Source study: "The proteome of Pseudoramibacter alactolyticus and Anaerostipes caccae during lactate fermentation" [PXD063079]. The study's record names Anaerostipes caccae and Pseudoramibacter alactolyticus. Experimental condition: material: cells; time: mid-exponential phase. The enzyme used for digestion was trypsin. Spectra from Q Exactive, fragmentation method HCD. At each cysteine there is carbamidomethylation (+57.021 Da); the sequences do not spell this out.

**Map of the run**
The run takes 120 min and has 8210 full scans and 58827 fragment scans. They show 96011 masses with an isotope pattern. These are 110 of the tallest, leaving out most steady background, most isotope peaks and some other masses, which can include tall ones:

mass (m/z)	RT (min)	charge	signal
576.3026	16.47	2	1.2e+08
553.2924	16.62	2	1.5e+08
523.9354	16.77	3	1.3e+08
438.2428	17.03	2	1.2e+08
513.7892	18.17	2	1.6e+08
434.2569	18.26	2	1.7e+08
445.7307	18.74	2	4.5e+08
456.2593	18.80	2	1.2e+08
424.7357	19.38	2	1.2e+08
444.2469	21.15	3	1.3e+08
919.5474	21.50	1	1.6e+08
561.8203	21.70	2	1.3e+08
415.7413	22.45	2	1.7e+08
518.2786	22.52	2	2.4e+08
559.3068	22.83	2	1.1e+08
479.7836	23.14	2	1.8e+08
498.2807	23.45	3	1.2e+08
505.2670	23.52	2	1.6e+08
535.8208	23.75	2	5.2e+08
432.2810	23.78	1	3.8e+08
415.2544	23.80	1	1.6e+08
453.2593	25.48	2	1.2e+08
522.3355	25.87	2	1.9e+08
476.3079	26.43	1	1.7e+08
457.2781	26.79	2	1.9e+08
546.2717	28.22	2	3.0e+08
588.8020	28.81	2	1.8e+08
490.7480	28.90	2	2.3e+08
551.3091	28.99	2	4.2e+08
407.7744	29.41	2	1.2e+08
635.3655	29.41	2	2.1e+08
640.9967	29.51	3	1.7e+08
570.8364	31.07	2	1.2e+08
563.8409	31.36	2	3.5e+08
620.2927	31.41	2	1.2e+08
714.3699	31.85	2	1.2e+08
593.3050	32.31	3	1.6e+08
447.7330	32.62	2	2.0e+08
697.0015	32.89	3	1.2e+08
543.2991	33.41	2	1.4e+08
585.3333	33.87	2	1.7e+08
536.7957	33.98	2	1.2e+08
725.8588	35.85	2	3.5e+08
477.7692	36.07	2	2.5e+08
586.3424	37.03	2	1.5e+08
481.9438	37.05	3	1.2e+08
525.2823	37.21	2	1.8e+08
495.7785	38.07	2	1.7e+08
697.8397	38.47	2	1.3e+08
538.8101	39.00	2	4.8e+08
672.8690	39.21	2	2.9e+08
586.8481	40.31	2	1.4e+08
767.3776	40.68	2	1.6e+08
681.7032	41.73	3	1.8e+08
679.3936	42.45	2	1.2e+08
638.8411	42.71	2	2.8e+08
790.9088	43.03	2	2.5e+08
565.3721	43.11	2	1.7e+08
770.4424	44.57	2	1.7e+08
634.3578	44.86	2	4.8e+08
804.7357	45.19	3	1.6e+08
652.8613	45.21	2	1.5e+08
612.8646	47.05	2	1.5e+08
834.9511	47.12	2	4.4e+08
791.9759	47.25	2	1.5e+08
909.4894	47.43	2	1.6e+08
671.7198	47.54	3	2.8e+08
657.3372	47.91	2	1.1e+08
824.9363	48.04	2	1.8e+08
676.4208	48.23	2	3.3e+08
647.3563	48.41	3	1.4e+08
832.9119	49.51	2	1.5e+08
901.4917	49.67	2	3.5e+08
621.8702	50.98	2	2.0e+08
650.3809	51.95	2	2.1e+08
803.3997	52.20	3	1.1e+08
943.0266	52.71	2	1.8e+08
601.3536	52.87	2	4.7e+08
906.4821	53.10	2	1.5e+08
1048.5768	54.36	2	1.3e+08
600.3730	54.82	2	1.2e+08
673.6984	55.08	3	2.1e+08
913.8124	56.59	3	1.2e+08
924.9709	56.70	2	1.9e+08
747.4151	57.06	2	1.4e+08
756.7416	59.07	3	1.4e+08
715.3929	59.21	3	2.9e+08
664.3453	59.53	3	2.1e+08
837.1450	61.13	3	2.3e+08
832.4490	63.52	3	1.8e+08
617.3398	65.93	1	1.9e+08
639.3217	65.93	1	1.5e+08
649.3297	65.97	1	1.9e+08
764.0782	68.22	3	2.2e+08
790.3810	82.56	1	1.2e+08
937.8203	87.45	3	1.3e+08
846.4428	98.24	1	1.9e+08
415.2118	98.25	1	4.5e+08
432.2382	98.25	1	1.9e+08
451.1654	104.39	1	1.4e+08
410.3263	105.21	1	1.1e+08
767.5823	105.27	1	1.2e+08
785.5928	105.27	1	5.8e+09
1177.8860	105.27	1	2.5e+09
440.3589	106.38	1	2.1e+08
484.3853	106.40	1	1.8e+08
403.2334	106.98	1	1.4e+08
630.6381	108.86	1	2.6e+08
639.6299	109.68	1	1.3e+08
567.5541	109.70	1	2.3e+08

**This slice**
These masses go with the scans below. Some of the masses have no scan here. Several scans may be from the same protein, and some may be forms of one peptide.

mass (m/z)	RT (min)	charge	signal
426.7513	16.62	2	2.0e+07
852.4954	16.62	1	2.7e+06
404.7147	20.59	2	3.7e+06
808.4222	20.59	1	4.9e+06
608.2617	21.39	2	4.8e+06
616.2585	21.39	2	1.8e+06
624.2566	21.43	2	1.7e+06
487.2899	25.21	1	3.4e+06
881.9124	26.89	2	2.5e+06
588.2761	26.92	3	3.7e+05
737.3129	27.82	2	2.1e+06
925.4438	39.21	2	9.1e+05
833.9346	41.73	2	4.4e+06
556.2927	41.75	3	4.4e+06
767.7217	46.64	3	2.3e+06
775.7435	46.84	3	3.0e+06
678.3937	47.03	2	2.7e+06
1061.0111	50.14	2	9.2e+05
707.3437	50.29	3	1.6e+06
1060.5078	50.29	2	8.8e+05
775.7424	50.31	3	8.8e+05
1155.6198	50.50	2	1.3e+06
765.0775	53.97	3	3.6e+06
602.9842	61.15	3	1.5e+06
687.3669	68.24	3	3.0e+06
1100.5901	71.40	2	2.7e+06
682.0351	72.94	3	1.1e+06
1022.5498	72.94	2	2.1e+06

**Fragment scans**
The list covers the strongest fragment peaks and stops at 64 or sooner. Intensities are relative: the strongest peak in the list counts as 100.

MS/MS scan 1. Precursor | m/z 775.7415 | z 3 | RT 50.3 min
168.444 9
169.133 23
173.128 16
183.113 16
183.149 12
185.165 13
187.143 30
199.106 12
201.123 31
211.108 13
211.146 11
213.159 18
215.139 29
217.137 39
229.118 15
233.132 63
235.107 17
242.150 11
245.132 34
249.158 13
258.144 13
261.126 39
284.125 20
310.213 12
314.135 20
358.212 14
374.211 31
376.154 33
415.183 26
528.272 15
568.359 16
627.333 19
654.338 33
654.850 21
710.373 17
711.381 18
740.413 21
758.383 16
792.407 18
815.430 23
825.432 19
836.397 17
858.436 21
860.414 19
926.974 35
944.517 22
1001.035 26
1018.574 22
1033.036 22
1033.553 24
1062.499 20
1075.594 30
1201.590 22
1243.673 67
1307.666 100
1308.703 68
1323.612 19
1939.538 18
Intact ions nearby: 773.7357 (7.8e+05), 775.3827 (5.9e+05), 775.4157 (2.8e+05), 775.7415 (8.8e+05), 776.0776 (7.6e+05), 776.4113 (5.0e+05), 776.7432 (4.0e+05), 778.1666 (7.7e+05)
Candidate: M(ox)ILVTTETIPGKDFEALGM(ox)VK (outside chance, 15%); else M(ox)ILVTTETIP(ox)GKDFEALGMVK (outside chance, 15%)
Protein: UPF0145 protein ANACAC_00028 (ANACAC_00028, B0M901, Anaerostipes caccae), if the peptide is right
Labelled peaks (first sequence): 233.13 is a2; 242.15 is internal ALG; 261.13 is b2; 310.21 is b3-CH4SO; 374.21 is b3; 654.34 is y12^2; 926.97 is y17^2; 1033.04 is y19^2; 1243.67 is y12-CH4SO; 1307.67 is y12

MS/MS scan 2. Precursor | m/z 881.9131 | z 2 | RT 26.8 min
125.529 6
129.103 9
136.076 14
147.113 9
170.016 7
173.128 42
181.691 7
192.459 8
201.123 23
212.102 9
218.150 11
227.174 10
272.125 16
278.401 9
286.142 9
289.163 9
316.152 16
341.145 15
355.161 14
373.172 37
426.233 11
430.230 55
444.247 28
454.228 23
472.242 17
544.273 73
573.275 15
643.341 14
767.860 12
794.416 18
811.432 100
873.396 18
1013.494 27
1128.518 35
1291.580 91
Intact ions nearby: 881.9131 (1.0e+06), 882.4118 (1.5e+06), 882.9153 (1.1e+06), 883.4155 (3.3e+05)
Candidate: SIDGVYDSDPAVNPDAK (secure, 99%)
Protein: Uridylate kinase (pyrH, B0MD61, Anaerostipes caccae)
Labelled peaks: 129.10 is y1-H2O; 136.08 is imm. Y; 147.11 is y1; 173.13 is a2; 201.12 is b2; 212.10 is internal NP; 218.15 is y2; 272.13 is internal DGV; 286.14 is internal IDG; 316.15 is b3; 355.16 is b4-H2O; 373.17 is b4; 430.23 is y4; 444.25 is a5; 454.23 is b5-H2O; 472.24 is b5; 544.27 is y5; 643.34 is y6; 811.43 is y8; 873.40 is precursor-NH3^2; 1013.49 is y10; 1128.52 is y11; 1291.58 is y12

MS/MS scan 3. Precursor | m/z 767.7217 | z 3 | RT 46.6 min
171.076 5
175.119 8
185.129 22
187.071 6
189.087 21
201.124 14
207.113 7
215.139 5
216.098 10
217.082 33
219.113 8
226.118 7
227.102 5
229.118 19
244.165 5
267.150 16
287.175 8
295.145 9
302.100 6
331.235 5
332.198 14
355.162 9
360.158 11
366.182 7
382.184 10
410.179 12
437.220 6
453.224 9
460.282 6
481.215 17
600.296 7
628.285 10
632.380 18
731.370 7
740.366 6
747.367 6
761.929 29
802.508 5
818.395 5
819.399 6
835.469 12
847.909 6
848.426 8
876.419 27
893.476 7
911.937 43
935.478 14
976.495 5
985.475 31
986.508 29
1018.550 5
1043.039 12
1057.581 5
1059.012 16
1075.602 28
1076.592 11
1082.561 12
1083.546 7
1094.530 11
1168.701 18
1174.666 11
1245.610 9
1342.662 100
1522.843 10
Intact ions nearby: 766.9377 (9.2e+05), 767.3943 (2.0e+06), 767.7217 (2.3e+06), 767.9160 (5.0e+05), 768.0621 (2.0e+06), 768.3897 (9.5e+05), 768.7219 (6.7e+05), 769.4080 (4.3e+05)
Candidate: IAFFAGGTGHPYFSTDTATALR (probable, 90%)
Protein: Uridylate kinase (pyrH, B0MD61, Anaerostipes caccae)
Labelled peaks: 171.08 is internal ST-H2O; 175.12 is y1; 185.13 is b2; 189.09 is internal ST; 216.10 is internal GGT; 217.08 is internal TD; 219.11 is internal AF; 267.15 is internal FF-CO; 295.15 is internal FF; 332.20 is b3; 366.18 is internal AFF; 437.22 is internal AFFA; 460.28 is y4; 632.38 is y6; 740.37 is y13^2; 819.40 is y15^2; 847.91 is y16^2; 876.42 is y17^2; 911.94 is y18^2; 935.48 is y9; 985.48 is y19^2; 1059.01 is y20^2; 1094.53 is y21^2; 1245.61 is y11; 1342.66 is y12
Probably mixed in: DLMVGSEGTLGIITK, charge 2, m/z 767.42; its peaks: 229.12 is b2; 360.16 is b3; 802.51 is y8; 1075.60 is y11; 1174.67 is y12

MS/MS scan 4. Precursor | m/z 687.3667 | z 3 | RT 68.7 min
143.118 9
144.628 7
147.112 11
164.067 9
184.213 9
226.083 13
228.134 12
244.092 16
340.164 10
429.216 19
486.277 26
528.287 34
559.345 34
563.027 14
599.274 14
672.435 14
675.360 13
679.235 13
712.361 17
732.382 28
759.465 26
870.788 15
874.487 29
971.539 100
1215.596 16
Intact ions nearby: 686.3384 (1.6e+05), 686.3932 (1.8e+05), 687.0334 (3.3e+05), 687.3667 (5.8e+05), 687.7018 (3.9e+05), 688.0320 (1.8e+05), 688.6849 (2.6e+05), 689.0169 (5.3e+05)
Candidate: M(ox)PLAVFGLNEPDSIADLLK picked at isotope +1 (probable, 95%)
Protein: Uridylate kinase (pyrH, B0MD61, Anaerostipes caccae)
Labelled peaks: 147.11 is y1; 226.08 is internal NE-H2O; 228.13 is internal LN; 244.09 is internal NE; 340.16 is b3-H2O; 429.22 is b4; 486.28 is y9^2; 528.29 is b5; 559.35 is y5; 672.44 is y6; 675.36 is b6; 732.38 is b7; 759.47 is y7; 874.49 is y8; 971.54 is y9

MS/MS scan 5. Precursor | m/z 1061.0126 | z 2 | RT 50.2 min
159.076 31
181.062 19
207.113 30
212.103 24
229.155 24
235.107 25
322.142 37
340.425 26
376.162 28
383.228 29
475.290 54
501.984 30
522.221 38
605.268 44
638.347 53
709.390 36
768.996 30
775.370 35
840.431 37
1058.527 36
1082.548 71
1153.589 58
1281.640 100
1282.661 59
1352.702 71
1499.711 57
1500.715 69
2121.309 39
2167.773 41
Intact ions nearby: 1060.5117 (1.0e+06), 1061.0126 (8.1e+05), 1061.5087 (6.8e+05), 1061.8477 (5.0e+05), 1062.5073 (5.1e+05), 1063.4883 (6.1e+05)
Candidate: YASAEVM(ox)AGAAEIMAYGTAVK picked at isotope +1 (secure, 99%)
Protein: UPF0145 protein ANACAC_00028 (ANACAC_00028, B0M901, Anaerostipes caccae)
Labelled peaks: 159.08 is internal AS; 207.11 is a2; 229.16 is y2-NH3; 235.11 is b2; 322.14 is b3; 475.29 is y5; 522.22 is b5; 638.35 is y6; 709.39 is y7; 840.43 is y8; 1082.55 is y10; 1153.59 is y11; 1281.64 is y13; 1352.70 is y14; 1499.71 is y15; 1500.72 is y15 iso1

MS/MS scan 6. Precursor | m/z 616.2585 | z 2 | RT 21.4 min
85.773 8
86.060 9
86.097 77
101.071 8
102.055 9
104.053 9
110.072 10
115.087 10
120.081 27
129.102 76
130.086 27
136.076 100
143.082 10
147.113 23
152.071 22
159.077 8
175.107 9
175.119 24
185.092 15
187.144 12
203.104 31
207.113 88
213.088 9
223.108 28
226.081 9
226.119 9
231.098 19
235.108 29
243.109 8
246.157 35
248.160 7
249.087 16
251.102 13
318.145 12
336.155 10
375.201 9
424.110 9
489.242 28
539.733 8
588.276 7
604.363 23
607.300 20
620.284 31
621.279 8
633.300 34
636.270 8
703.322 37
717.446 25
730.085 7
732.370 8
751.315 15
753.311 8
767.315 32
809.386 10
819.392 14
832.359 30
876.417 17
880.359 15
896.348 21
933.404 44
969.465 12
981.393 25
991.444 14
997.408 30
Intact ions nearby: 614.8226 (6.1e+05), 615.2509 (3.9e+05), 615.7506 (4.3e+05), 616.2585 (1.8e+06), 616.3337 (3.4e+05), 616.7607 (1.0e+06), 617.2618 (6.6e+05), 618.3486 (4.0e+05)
Candidate: AYTEM(ox)MNEAR (probable, 85%); else AYTEMM(ox)NEAR (outside chance, 15%)
Protein: UPF0145 protein ANACAC_00028 (ANACAC_00028, B0M901, Anaerostipes caccae)
Labelled peaks (first sequence): 102.06 is imm. E; 104.05 is imm. M; 136.08 is imm. Y; 175.12 is y1; 207.11 is a2; 235.11 is b2; 246.16 is y2; 318.15 is b3-H2O; 336.16 is b3; 375.20 is y3; 489.24 is y4; 620.28 is y5; 703.32 is y6-CH4SO; 767.32 is y6; 832.36 is y7-CH4SO; 896.35 is y7; 933.40 is y8-CH4SO; 997.41 is y8

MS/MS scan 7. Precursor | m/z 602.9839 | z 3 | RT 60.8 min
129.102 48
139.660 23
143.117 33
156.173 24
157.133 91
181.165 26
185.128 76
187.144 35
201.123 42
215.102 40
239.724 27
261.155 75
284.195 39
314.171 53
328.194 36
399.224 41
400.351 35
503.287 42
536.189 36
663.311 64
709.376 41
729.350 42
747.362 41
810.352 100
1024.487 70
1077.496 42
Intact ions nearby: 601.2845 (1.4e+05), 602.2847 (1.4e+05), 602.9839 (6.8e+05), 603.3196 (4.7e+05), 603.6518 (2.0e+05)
Candidate: LAVVDLTATIM(ox)CLENK (probable, 90%)
Protein: Uridylate kinase (pyrH, B0MD61, Anaerostipes caccae)
Labelled peaks: 129.10 is y1-H2O; 157.13 is a2; 185.13 is b2; 215.10 is internal VD; 261.16 is y2; 284.20 is b3; 314.17 is internal VVD; 503.29 is y4; 663.31 is y5; 810.35 is y6; 1024.49 is y8; 1077.50 is y9-H2O

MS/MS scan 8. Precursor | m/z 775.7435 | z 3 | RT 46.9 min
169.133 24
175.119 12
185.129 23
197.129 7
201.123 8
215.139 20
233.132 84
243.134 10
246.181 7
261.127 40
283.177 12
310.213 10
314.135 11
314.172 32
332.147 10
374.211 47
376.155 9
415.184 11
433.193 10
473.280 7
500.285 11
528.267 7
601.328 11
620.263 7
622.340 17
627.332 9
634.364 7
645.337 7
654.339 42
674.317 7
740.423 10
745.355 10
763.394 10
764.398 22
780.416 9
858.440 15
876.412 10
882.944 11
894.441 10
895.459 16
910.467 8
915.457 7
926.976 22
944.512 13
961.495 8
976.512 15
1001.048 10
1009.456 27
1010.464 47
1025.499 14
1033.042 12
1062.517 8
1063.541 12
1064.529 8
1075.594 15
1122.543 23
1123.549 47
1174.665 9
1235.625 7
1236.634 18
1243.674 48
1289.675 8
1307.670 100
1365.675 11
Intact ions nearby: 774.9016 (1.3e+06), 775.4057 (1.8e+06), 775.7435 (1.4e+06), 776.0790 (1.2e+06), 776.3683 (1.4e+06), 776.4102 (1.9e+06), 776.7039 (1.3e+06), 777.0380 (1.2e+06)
Candidate: M(ox)ILVTTETIPGKDFEALGM(ox)VK (probable, 90%)
Protein: UPF0145 protein ANACAC_00028 (ANACAC_00028, B0M901, Anaerostipes caccae)
Labelled peaks: 197.13 is b2-CH4SO; 233.13 is a2; 246.18 is y2; 261.13 is b2; 283.18 is internal PGK; 310.21 is b3-CH4SO; 314.14 is internal TTE-H2O; 314.17 is internal EAL; 332.15 is internal TTE; 374.21 is b3; 433.19 is internal TTET; 473.28 is b4; 622.34 is y12-CH4SO^2; 634.36 is y6; 645.34 is y12-H2O^2; 654.34 is y12^2; 674.32 is internal PGKDFE; 740.42 is b7-CH4SO; 763.39 is y7; 910.47 is y8; 926.98 is y17^2; 944.51 is y18-CH4SO^2; 961.50 is y9-CH4SO; 976.51 is y18^2; 1001.05 is y19-CH4SO^2; 1025.50 is y9; 1033.04 is y19^2; 1243.67 is y12-CH4SO; 1289.68 is y12-H2O; 1307.67 is y12

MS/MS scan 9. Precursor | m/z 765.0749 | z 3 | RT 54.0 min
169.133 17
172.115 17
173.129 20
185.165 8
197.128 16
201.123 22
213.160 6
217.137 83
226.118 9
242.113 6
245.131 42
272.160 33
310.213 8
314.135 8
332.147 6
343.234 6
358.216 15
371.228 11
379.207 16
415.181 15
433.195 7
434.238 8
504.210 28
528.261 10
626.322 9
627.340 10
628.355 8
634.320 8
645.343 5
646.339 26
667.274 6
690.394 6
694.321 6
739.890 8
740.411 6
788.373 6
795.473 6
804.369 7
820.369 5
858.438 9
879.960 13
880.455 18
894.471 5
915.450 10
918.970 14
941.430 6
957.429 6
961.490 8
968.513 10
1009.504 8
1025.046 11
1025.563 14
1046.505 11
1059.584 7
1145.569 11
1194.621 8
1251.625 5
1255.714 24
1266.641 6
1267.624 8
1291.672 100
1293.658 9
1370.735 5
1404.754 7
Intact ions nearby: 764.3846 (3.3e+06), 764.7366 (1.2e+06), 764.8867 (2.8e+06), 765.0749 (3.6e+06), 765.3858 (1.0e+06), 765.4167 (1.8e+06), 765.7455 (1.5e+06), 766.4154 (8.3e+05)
Candidate: MILVTTETIPGKDFEALGMVK (probable, 90%)
Protein: UPF0145 protein ANACAC_00028 (ANACAC_00028, B0M901, Anaerostipes caccae)
Labelled peaks: 217.14 is a2; 245.13 is b2; 314.14 is internal TTE-H2O; 332.15 is internal TTE; 358.22 is b3; 433.20 is internal TTET; 434.24 is y4; 646.34 is y12^2; 894.47 is y8; 918.97 is y17^2; 968.51 is y18^2; 1009.50 is y9; 1025.05 is y19^2; 1194.62 is y11; 1291.67 is y12; 1404.75 is y13

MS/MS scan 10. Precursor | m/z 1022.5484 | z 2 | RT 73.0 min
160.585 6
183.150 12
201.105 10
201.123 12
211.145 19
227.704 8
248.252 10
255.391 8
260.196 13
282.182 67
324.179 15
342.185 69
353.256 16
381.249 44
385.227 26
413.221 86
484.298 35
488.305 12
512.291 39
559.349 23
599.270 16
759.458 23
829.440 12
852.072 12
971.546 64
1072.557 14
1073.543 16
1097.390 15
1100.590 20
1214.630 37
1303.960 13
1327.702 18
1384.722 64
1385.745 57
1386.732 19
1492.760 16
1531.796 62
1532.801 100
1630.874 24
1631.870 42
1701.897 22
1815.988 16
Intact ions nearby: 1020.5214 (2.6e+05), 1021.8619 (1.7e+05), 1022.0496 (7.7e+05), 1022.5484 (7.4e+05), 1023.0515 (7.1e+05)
Candidate: MPLAVFGLNEPDSIADLLK picked at isotope +1 (secure, 99%)
Protein: Uridylate kinase (pyrH, B0MD61, Anaerostipes caccae)
Labelled peaks: 183.15 is internal PL-CO; 201.11 is a2; 201.12 is internal SI; 211.15 is internal PL; 260.20 is y2; 282.18 is internal PLA; 324.18 is b3-H2O; 342.19 is b3; 381.25 is internal PLAV; 385.23 is a4; 413.22 is b4; 484.30 is a5; 488.31 is y4; 512.29 is b5; 559.35 is y5; 599.27 is internal PDSIAD; 759.46 is y7; 971.55 is y9; 1072.56 is b10; 1100.59 is y10; 1214.63 is y11; 1327.70 is y12; 1384.72 is y13; 1531.80 is y14; 1532.80 is y14 iso1; 1630.87 is y15; 1631.87 is y15 iso1; 1701.90 is y16

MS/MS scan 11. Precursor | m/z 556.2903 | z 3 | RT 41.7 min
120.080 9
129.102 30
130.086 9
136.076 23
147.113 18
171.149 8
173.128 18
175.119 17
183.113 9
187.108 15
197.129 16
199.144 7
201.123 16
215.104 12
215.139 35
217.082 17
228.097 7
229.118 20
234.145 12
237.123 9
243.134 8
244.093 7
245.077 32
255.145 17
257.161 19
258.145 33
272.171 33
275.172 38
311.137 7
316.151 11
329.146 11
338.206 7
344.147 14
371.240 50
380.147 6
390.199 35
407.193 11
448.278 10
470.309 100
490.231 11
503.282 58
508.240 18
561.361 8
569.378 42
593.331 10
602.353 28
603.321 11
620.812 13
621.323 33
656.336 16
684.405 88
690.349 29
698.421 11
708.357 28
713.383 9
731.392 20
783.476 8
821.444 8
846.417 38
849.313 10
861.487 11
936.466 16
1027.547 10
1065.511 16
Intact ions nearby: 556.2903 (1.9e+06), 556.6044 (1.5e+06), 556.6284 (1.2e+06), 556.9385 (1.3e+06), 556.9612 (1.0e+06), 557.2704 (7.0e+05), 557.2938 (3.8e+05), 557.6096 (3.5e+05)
Candidate: KYDTISLDEVLDQK (secure, 99%)
Protein: Uridylate kinase (pyrH, B0MD61, Anaerostipes caccae)
Labelled peaks: 129.10 is y1-H2O; 130.09 is y1-NH3; 136.08 is imm. Y; 147.11 is y1; 257.16 is y2-H2O; 258.15 is y2-NH3; 275.17 is y2; 316.15 is internal SLD; 344.15 is internal DEV; 380.15 is internal YDT; 390.20 is y3; 407.19 is b3; 490.23 is b4-H2O; 503.28 is y4; 508.24 is b4; 593.33 is a5; 602.35 is y5; 621.32 is b5; 690.35 is b6-H2O; 708.36 is b6; 713.38 is y6-H2O; 731.39 is y6; 821.44 is b7; 846.42 is y7; 936.47 is b8; 1065.51 is b9
Probably mixed in: GSTTYMDEVDVVVPR, charge 3, m/z 556.60; its peaks: 175.12 is y1; 272.17 is y2; 371.24 is y3; 470.31 is y4; 569.38 is y5; 684.41 is y6; 783.48 is y7; 1027.55 is y9

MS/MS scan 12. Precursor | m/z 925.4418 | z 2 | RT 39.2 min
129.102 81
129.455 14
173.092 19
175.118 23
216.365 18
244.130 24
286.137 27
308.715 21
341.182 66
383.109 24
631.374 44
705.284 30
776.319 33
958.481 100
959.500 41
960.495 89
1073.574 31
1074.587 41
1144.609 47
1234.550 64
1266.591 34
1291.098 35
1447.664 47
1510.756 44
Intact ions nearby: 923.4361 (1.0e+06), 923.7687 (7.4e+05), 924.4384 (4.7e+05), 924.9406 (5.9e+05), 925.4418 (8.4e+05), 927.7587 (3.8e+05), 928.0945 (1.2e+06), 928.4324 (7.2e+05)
Candidate: M(ox)VEEAEALGAEAVVCVR picked at isotope +1 (uncertain, 60%)
Protein: UPF0145 protein ANACAC_00028 (ANACAC_00028, B0M901, Anaerostipes caccae), if the peptide is right
Labelled peaks: 175.12 is y1; 705.28 is b6; 776.32 is b7; 960.50 is y9; 1073.57 is y10; 1074.59 is y10 iso1; 1144.61 is y11

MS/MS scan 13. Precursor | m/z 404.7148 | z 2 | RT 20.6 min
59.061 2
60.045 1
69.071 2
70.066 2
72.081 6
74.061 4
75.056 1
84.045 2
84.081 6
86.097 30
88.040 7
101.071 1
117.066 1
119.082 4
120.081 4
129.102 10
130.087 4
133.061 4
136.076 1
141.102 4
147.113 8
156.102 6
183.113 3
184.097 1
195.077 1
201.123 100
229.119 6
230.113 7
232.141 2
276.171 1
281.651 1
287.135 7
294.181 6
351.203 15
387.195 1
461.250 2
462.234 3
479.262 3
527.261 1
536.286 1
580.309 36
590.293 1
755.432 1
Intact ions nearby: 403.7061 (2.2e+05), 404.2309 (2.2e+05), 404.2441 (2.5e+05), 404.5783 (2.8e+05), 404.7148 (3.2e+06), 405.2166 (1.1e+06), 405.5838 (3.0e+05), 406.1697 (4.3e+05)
Candidate: DITQGFK (secure, 99%)
Protein: UPF0145 protein ANACAC_00028 (ANACAC_00028, B0M901, Anaerostipes caccae)
Labelled peaks: 74.06 is imm. T; 84.05 is imm. Q-NH3; 84.08 is imm. K-NH3; 86.10 is imm. L/I; 88.04 is a1; 101.07 is imm. Q; 120.08 is imm. F; 129.10 is y1-H2O; 130.09 is y1-NH3; 147.11 is y1; 201.12 is a2; 229.12 is b2; 230.11 is internal TQ; 276.17 is y2-H2O; 281.65 is y5-H2O^2; 287.14 is internal TQG; 294.18 is y2; 351.20 is y3; 461.25 is y4-H2O; 462.23 is y4-NH3; 479.26 is y4; 580.31 is y5

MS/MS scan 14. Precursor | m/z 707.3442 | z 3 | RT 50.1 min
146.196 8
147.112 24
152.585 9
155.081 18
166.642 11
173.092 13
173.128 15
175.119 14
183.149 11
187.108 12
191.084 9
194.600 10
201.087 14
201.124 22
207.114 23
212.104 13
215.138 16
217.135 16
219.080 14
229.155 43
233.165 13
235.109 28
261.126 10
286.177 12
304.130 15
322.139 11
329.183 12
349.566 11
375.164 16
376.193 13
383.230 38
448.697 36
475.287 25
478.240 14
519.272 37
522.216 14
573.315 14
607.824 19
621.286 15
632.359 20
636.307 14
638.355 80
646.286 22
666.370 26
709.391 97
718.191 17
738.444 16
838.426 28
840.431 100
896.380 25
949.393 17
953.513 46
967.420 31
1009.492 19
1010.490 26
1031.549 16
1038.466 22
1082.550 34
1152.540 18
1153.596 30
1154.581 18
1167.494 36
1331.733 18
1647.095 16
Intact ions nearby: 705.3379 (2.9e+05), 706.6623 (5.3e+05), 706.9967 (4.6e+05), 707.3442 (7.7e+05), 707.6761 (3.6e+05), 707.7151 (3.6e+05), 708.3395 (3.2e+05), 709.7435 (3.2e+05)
Candidate: YASAEVM(ox)AGAAEIMAYGTAVK (secure, 99%)
Protein: UPF0145 protein ANACAC_00028 (ANACAC_00028, B0M901, Anaerostipes caccae)
Labelled peaks: 147.11 is y1; 155.08 is internal TA-H2O; 173.09 is internal TA; 191.08 is internal M(ox)A-CO; 201.09 is internal AE; 201.12 is y4-NH3^2; 207.11 is a2; 219.08 is internal M(ox)A; 229.16 is y2-NH3; 235.11 is b2; 304.13 is b3-H2O; 322.14 is b3; 329.18 is internal GTAV; 375.16 is b4-H2O; 475.29 is y5; 522.22 is b5; 621.29 is b6; 638.36 is y6; 709.39 is y7; 840.43 is y8; 896.38 is b9; 949.39 is b10-H2O; 953.51 is y9; 967.42 is b10; 1038.47 is b11; 1082.55 is y10; 1153.60 is y11; 1167.49 is b12

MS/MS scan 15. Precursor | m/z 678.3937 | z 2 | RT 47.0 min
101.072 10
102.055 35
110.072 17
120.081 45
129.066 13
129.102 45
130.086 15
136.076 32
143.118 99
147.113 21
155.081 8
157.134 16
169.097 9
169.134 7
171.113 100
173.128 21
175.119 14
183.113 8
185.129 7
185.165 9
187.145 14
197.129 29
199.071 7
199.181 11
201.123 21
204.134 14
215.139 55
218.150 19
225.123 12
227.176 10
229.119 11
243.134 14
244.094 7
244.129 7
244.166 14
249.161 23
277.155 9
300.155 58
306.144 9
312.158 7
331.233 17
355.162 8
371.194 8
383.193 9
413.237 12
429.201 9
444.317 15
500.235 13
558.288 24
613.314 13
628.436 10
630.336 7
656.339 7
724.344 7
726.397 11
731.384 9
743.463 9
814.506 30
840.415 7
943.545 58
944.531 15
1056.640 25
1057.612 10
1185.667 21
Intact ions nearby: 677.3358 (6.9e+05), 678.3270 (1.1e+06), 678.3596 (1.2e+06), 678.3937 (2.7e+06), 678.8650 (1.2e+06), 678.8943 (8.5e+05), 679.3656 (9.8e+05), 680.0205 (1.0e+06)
Candidate: AVEIEADAILLAK (secure, 99%)
Protein: Uridylate kinase (pyrH, B0MD61, Anaerostipes caccae)
Labelled peaks: 102.06 is imm. E; 129.10 is y1-H2O; 130.09 is y1-NH3; 143.12 is a2; 147.11 is y1; 157.13 is internal AI-CO; 171.11 is b2; 185.13 is internal AI; 199.18 is internal IL-CO; 201.12 is y2-NH3; 215.14 is internal EI-CO; 218.15 is y2; 225.12 is internal EI-H2O; 227.18 is internal IL; 229.12 is internal VE; 243.13 is internal EI; 300.16 is b3; 331.23 is y3; 371.19 is internal ADAI; 413.24 is b4; 429.20 is internal IEAD; 444.32 is y4; 613.31 is b6; 628.44 is y6; 743.46 is y7; 814.51 is y8; 943.55 is y9; 1056.64 is y10; 1185.67 is y11

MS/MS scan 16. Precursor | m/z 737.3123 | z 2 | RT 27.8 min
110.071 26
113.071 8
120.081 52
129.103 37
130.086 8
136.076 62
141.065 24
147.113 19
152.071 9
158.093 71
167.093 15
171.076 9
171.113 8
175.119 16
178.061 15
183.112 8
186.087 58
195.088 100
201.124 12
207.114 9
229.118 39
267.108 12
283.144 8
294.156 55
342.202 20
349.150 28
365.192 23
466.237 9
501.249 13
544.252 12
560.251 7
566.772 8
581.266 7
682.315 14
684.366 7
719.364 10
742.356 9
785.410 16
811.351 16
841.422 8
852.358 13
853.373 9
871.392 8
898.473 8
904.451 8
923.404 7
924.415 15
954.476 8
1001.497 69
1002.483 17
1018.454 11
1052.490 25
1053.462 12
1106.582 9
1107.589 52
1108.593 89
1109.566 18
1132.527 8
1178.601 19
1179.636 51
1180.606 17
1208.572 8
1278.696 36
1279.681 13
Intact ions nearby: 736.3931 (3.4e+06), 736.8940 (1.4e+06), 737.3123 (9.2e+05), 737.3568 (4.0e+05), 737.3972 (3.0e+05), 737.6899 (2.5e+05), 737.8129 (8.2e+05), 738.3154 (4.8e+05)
Candidate: TGFDEATCMDVAR picked at isotope +1 (uncertain, 50%)
Protein: Uridylate kinase (pyrH, B0MD61, Anaerostipes caccae), if the peptide is right
Labelled peaks: 120.08 is imm. F; 141.07 is b2-H2O; 158.09 is y1-NH3; 175.12 is y1; 852.36 is y7; 923.40 is y8; 924.42 is y8 iso1

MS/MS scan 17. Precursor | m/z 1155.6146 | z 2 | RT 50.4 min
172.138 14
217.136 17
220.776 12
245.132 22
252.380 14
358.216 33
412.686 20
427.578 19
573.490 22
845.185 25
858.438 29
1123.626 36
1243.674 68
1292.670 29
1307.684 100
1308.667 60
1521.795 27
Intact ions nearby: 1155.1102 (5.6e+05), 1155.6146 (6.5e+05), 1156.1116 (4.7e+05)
Candidate: MILVTTETIP(ox)GKDFEALGMVK picked at isotope +1 (outside chance, 35%); else MILVTTETIPGKDFEALGM(ox)VK picked at isotope +1 (outside chance, 25%)
Protein: UPF0145 protein ANACAC_00028 (ANACAC_00028, B0M901, Anaerostipes caccae), if the peptide is right
Labelled peaks (first sequence): 217.14 is a2; 245.13 is b2; 358.22 is b3; 1307.68 is y12; 1521.80 is y14

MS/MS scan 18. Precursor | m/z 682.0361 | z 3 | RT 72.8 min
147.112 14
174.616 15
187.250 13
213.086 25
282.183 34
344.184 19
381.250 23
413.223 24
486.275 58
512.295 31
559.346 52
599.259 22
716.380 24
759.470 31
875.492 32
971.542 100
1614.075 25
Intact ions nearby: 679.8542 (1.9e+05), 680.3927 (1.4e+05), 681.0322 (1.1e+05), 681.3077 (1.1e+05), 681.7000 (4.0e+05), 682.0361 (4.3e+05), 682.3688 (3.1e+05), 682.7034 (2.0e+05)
Candidate: MPLAVFGLNEPDSIADLLK picked at isotope +1 (probable, 90%)
Protein: Uridylate kinase (pyrH, B0MD61, Anaerostipes caccae)
Labelled peaks: 147.11 is y1; 213.09 is internal PD; 282.18 is internal PLA; 381.25 is internal PLAV; 413.22 is b4; 486.28 is y9^2; 512.30 is b5; 559.35 is y5; 716.38 is b7; 759.47 is y7; 971.54 is y9

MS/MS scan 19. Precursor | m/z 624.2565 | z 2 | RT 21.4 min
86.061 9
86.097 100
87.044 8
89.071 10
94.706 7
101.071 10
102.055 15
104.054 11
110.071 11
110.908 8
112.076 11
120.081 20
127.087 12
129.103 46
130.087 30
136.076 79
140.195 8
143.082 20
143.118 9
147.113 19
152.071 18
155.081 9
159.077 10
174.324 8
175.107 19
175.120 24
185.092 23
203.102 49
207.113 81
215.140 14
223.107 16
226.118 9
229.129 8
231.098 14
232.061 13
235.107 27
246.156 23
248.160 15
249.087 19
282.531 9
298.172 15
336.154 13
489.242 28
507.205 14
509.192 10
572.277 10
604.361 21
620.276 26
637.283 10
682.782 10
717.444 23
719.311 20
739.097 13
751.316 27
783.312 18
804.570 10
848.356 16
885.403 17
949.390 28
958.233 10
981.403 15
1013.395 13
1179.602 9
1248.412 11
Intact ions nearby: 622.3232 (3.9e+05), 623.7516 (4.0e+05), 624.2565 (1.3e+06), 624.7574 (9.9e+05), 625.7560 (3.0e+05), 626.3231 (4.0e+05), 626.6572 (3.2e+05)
Against scan 6, this peptide measures about 16.00 Da heavier. The peaks in common include that scan's b2, b3, y1, y2 and y4. Shifted by that mass: that scan's y6 to 783.31, y8 to 1013.40.
Candidate: AYTEM(ox)M(ox)NEAR (secure, 99%)
Protein: UPF0145 protein ANACAC_00028 (ANACAC_00028, B0M901, Anaerostipes caccae)
Labelled peaks: 102.06 is imm. E; 104.05 is imm. M; 136.08 is imm. Y; 175.12 is y1; 207.11 is a2; 229.13 is y2-NH3; 235.11 is b2; 246.16 is y2; 336.15 is b3; 489.24 is y4; 507.21 is y8^2; 572.28 is y5-CH4SO; 719.31 is y6-CH4SO; 783.31 is y6; 848.36 is y7-CH4SO; 1013.40 is y8

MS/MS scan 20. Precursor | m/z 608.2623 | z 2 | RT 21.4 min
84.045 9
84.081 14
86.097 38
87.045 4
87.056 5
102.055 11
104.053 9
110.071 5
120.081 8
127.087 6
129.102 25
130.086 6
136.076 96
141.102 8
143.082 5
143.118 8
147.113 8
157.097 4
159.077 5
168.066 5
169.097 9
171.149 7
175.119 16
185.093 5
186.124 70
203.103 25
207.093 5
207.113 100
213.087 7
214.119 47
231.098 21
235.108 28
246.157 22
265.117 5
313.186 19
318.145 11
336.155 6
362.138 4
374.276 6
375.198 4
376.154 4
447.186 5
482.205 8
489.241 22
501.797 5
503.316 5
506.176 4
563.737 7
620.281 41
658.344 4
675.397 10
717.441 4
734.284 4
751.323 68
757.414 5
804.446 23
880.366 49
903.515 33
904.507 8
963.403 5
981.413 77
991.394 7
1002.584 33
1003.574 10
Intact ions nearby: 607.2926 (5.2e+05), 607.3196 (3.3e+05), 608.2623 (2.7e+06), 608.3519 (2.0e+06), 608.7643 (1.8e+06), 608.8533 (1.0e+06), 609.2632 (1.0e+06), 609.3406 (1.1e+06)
Relative to scan 6, the neutral mass is about 15.99 Da lighter. The peaks in common include scan 6's b2, b3, y1, y2, y3, y4 and y5. Shifted by that mass: that scan's y6 to 751.32, y7 to 880.37, y8 to 981.41.
Candidate: AYTEMMNEAR (secure, 99%)
Protein: UPF0145 protein ANACAC_00028 (ANACAC_00028, B0M901, Anaerostipes caccae)
Labelled peaks: 84.05 is imm. E-H2O; 87.06 is imm. N; 102.06 is imm. E; 104.05 is imm. M; 136.08 is imm. Y; 175.12 is y1; 203.10 is internal TE-CO; 207.11 is a2; 213.09 is internal TE-H2O; 231.10 is internal TE; 235.11 is b2; 246.16 is y2; 265.12 is internal YT; 318.15 is b3-H2O; 336.16 is b3; 362.14 is internal TEM; 375.20 is y3; 447.19 is b4-H2O; 482.21 is y8-H2O^2; 489.24 is y4; 506.18 is internal EMMN; 563.74 is y9-H2O^2; 620.28 is y5; 751.32 is y6; 880.37 is y7; 963.40 is y8-H2O; 981.41 is y8
Probably mixed in: NVVVETAEKVK, charge 2, m/z 608.35; its peaks: 147.11 is y1; 214.12 is b2; 313.19 is b3; 374.28 is y3; 503.32 is y4; 804.45 is y7; 903.52 is y8; 1002.58 is y9

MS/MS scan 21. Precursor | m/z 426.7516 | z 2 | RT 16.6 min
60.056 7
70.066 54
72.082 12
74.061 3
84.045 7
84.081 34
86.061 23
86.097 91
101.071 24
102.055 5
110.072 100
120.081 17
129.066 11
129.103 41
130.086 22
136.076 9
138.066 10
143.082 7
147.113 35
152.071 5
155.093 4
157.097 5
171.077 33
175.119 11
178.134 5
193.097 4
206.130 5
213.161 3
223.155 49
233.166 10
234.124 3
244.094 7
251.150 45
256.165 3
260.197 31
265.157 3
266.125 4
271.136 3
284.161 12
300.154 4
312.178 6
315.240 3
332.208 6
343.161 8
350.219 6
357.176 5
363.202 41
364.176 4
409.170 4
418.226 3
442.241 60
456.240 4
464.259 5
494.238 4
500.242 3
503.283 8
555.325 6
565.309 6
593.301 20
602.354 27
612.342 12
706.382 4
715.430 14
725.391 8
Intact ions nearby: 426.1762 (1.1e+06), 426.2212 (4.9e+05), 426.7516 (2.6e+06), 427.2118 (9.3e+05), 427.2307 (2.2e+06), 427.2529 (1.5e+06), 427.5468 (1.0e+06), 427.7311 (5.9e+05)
Candidate: HLVGGELK (secure, 99%)
Protein: UPF0145 protein ANACAC_00028 (ANACAC_00028, B0M901, Anaerostipes caccae)
Labelled peaks: 72.08 is imm. V; 84.05 is imm. E-H2O; 84.08 is imm. K-NH3; 86.10 is imm. L/I; 102.06 is imm. E; 110.07 is imm. H; 129.10 is y1-H2O; 130.09 is y1-NH3; 147.11 is y1; 157.10 is internal VG; 213.16 is internal LV; 223.16 is a2; 244.09 is internal GGE; 251.15 is b2; 260.20 is y2; 300.15 is internal GEL; 332.21 is b3-H2O; 343.16 is internal VGGE; 350.22 is b3; 357.18 is internal GGEL; 464.26 is b5; 503.28 is y5; 565.31 is a6; 593.30 is b6; 602.35 is y6; 706.38 is b7; 715.43 is y7

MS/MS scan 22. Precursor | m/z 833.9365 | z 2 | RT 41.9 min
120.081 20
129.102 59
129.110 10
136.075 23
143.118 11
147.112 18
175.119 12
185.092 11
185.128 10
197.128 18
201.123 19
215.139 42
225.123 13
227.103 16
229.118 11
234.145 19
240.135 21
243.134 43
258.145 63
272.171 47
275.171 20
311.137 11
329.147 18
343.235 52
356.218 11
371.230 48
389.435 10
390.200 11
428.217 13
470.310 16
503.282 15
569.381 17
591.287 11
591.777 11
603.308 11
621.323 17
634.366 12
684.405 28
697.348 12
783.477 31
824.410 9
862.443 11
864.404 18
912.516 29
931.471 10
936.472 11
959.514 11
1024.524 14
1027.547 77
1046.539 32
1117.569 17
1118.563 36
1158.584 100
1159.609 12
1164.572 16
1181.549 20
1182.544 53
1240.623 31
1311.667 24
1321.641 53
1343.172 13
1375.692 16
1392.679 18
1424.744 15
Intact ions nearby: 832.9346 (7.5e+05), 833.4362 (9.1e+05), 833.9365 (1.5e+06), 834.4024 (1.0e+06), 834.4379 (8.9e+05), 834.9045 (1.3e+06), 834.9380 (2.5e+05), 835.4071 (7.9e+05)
The same neutral mass as scan 11, in a different charge state and at about the same time. The peaks in common include that scan's b5, b8, y1, y2, y3 and y4.
Candidate: KYDTISLDEVLDQK (secure, 99%)
Protein: Uridylate kinase (pyrH, B0MD61, Anaerostipes caccae)
Labelled peaks: 129.10 is y1-H2O; 136.08 is imm. Y; 147.11 is y1; 258.15 is y2-NH3; 275.17 is y2; 390.20 is y3; 503.28 is y4; 603.31 is b5-H2O; 621.32 is b5; 936.47 is b8; 959.51 is y8; 1046.54 is y9; 1159.61 is y10; 1164.57 is b10; 1375.69 is y12; 1392.68 is b12
Probably mixed in: GSTTYMDEVDVVVPR, charge 2, m/z 834.40; its peaks: 175.12 is y1; 272.17 is y2; 470.31 is y4; 684.41 is y6; 912.52 is y8; 1027.55 is y9; 1158.58 is y10; 1321.64 is y11

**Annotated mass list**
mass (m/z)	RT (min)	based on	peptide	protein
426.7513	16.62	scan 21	HLVGGELK	UPF0145 protein ANACAC_00028 (B0M901)
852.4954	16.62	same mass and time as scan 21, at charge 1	HLVGGELK	UPF0145 protein ANACAC_00028 (B0M901)
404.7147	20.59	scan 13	DITQGFK	UPF0145 protein ANACAC_00028 (B0M901)
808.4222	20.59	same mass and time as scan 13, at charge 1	DITQGFK	UPF0145 protein ANACAC_00028 (B0M901)
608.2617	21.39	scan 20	AYTEMMNEAR	UPF0145 protein ANACAC_00028 (B0M901)
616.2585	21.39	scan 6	AYTEM(ox)MNEAR (site uncertain)	UPF0145 protein ANACAC_00028 (B0M901)
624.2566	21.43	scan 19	AYTEM(ox)M(ox)NEAR	UPF0145 protein ANACAC_00028 (B0M901)
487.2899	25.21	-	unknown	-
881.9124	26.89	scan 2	SIDGVYDSDPAVNPDAK	pyrH
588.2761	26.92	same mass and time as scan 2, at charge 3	SIDGVYDSDPAVNPDAK	pyrH
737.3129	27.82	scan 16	TGFDEATCMDVAR picked at isotope +1 (uncertain)	pyrH, if the peptide is right
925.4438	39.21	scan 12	M(ox)VEEAEALGAEAVVCVR picked at isotope +1 (uncertain)	UPF0145 protein ANACAC_00028 (B0M901), if the peptide is right
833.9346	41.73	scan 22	KYDTISLDEVLDQK	pyrH
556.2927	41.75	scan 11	KYDTISLDEVLDQK	pyrH
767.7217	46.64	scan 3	IAFFAGGTGHPYFSTDTATALR	pyrH
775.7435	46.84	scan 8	M(ox)ILVTTETIPGKDFEALGM(ox)VK	UPF0145 protein ANACAC_00028 (B0M901)
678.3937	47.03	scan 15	AVEIEADAILLAK	pyrH
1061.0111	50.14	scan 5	YASAEVM(ox)AGAAEIMAYGTAVK picked at isotope +1	UPF0145 protein ANACAC_00028 (B0M901)
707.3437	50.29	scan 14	YASAEVM(ox)AGAAEIMAYGTAVK	UPF0145 protein ANACAC_00028 (B0M901)
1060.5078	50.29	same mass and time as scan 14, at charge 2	YASAEVM(ox)AGAAEIMAYGTAVK	UPF0145 protein ANACAC_00028 (B0M901)
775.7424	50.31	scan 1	M(ox)ILVTTETIPGKDFEALGM(ox)VK (only a guess)	UPF0145 protein ANACAC_00028 (B0M901), if the peptide is right
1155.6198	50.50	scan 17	MILVTTETIP(ox)GKDFEALGMVK picked at isotope +1 (only a guess)	UPF0145 protein ANACAC_00028 (B0M901), if the peptide is right
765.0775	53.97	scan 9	MILVTTETIPGKDFEALGMVK	UPF0145 protein ANACAC_00028 (B0M901)
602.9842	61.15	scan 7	LAVVDLTATIM(ox)CLENK	pyrH
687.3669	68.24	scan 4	M(ox)PLAVFGLNEPDSIADLLK picked at isotope +1	pyrH
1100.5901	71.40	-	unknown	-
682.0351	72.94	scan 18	MPLAVFGLNEPDSIADLLK picked at isotope +1	pyrH
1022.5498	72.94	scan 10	MPLAVFGLNEPDSIADLLK picked at isotope +1	pyrH

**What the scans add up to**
- Scans 2, 3, 4, 7, 10, 11, 15, 18 and 22: 6 peptides of Uridylate kinase (pyrH, B0MD61, Anaerostipes caccae). These scans cover residues 129-229 of its 240 residues. Scan 16 may belong here too.
- Scans 5, 6, 8, 9, 13, 14, 19, 20 and 21: 5 peptides of UPF0145 protein ANACAC_00028 (ANACAC_00028, B0M901, Anaerostipes caccae). These scans cover residues 1-21, 33-57 and 81-101 of its 103 residues. Scans 1, 12 and 17 may belong here too.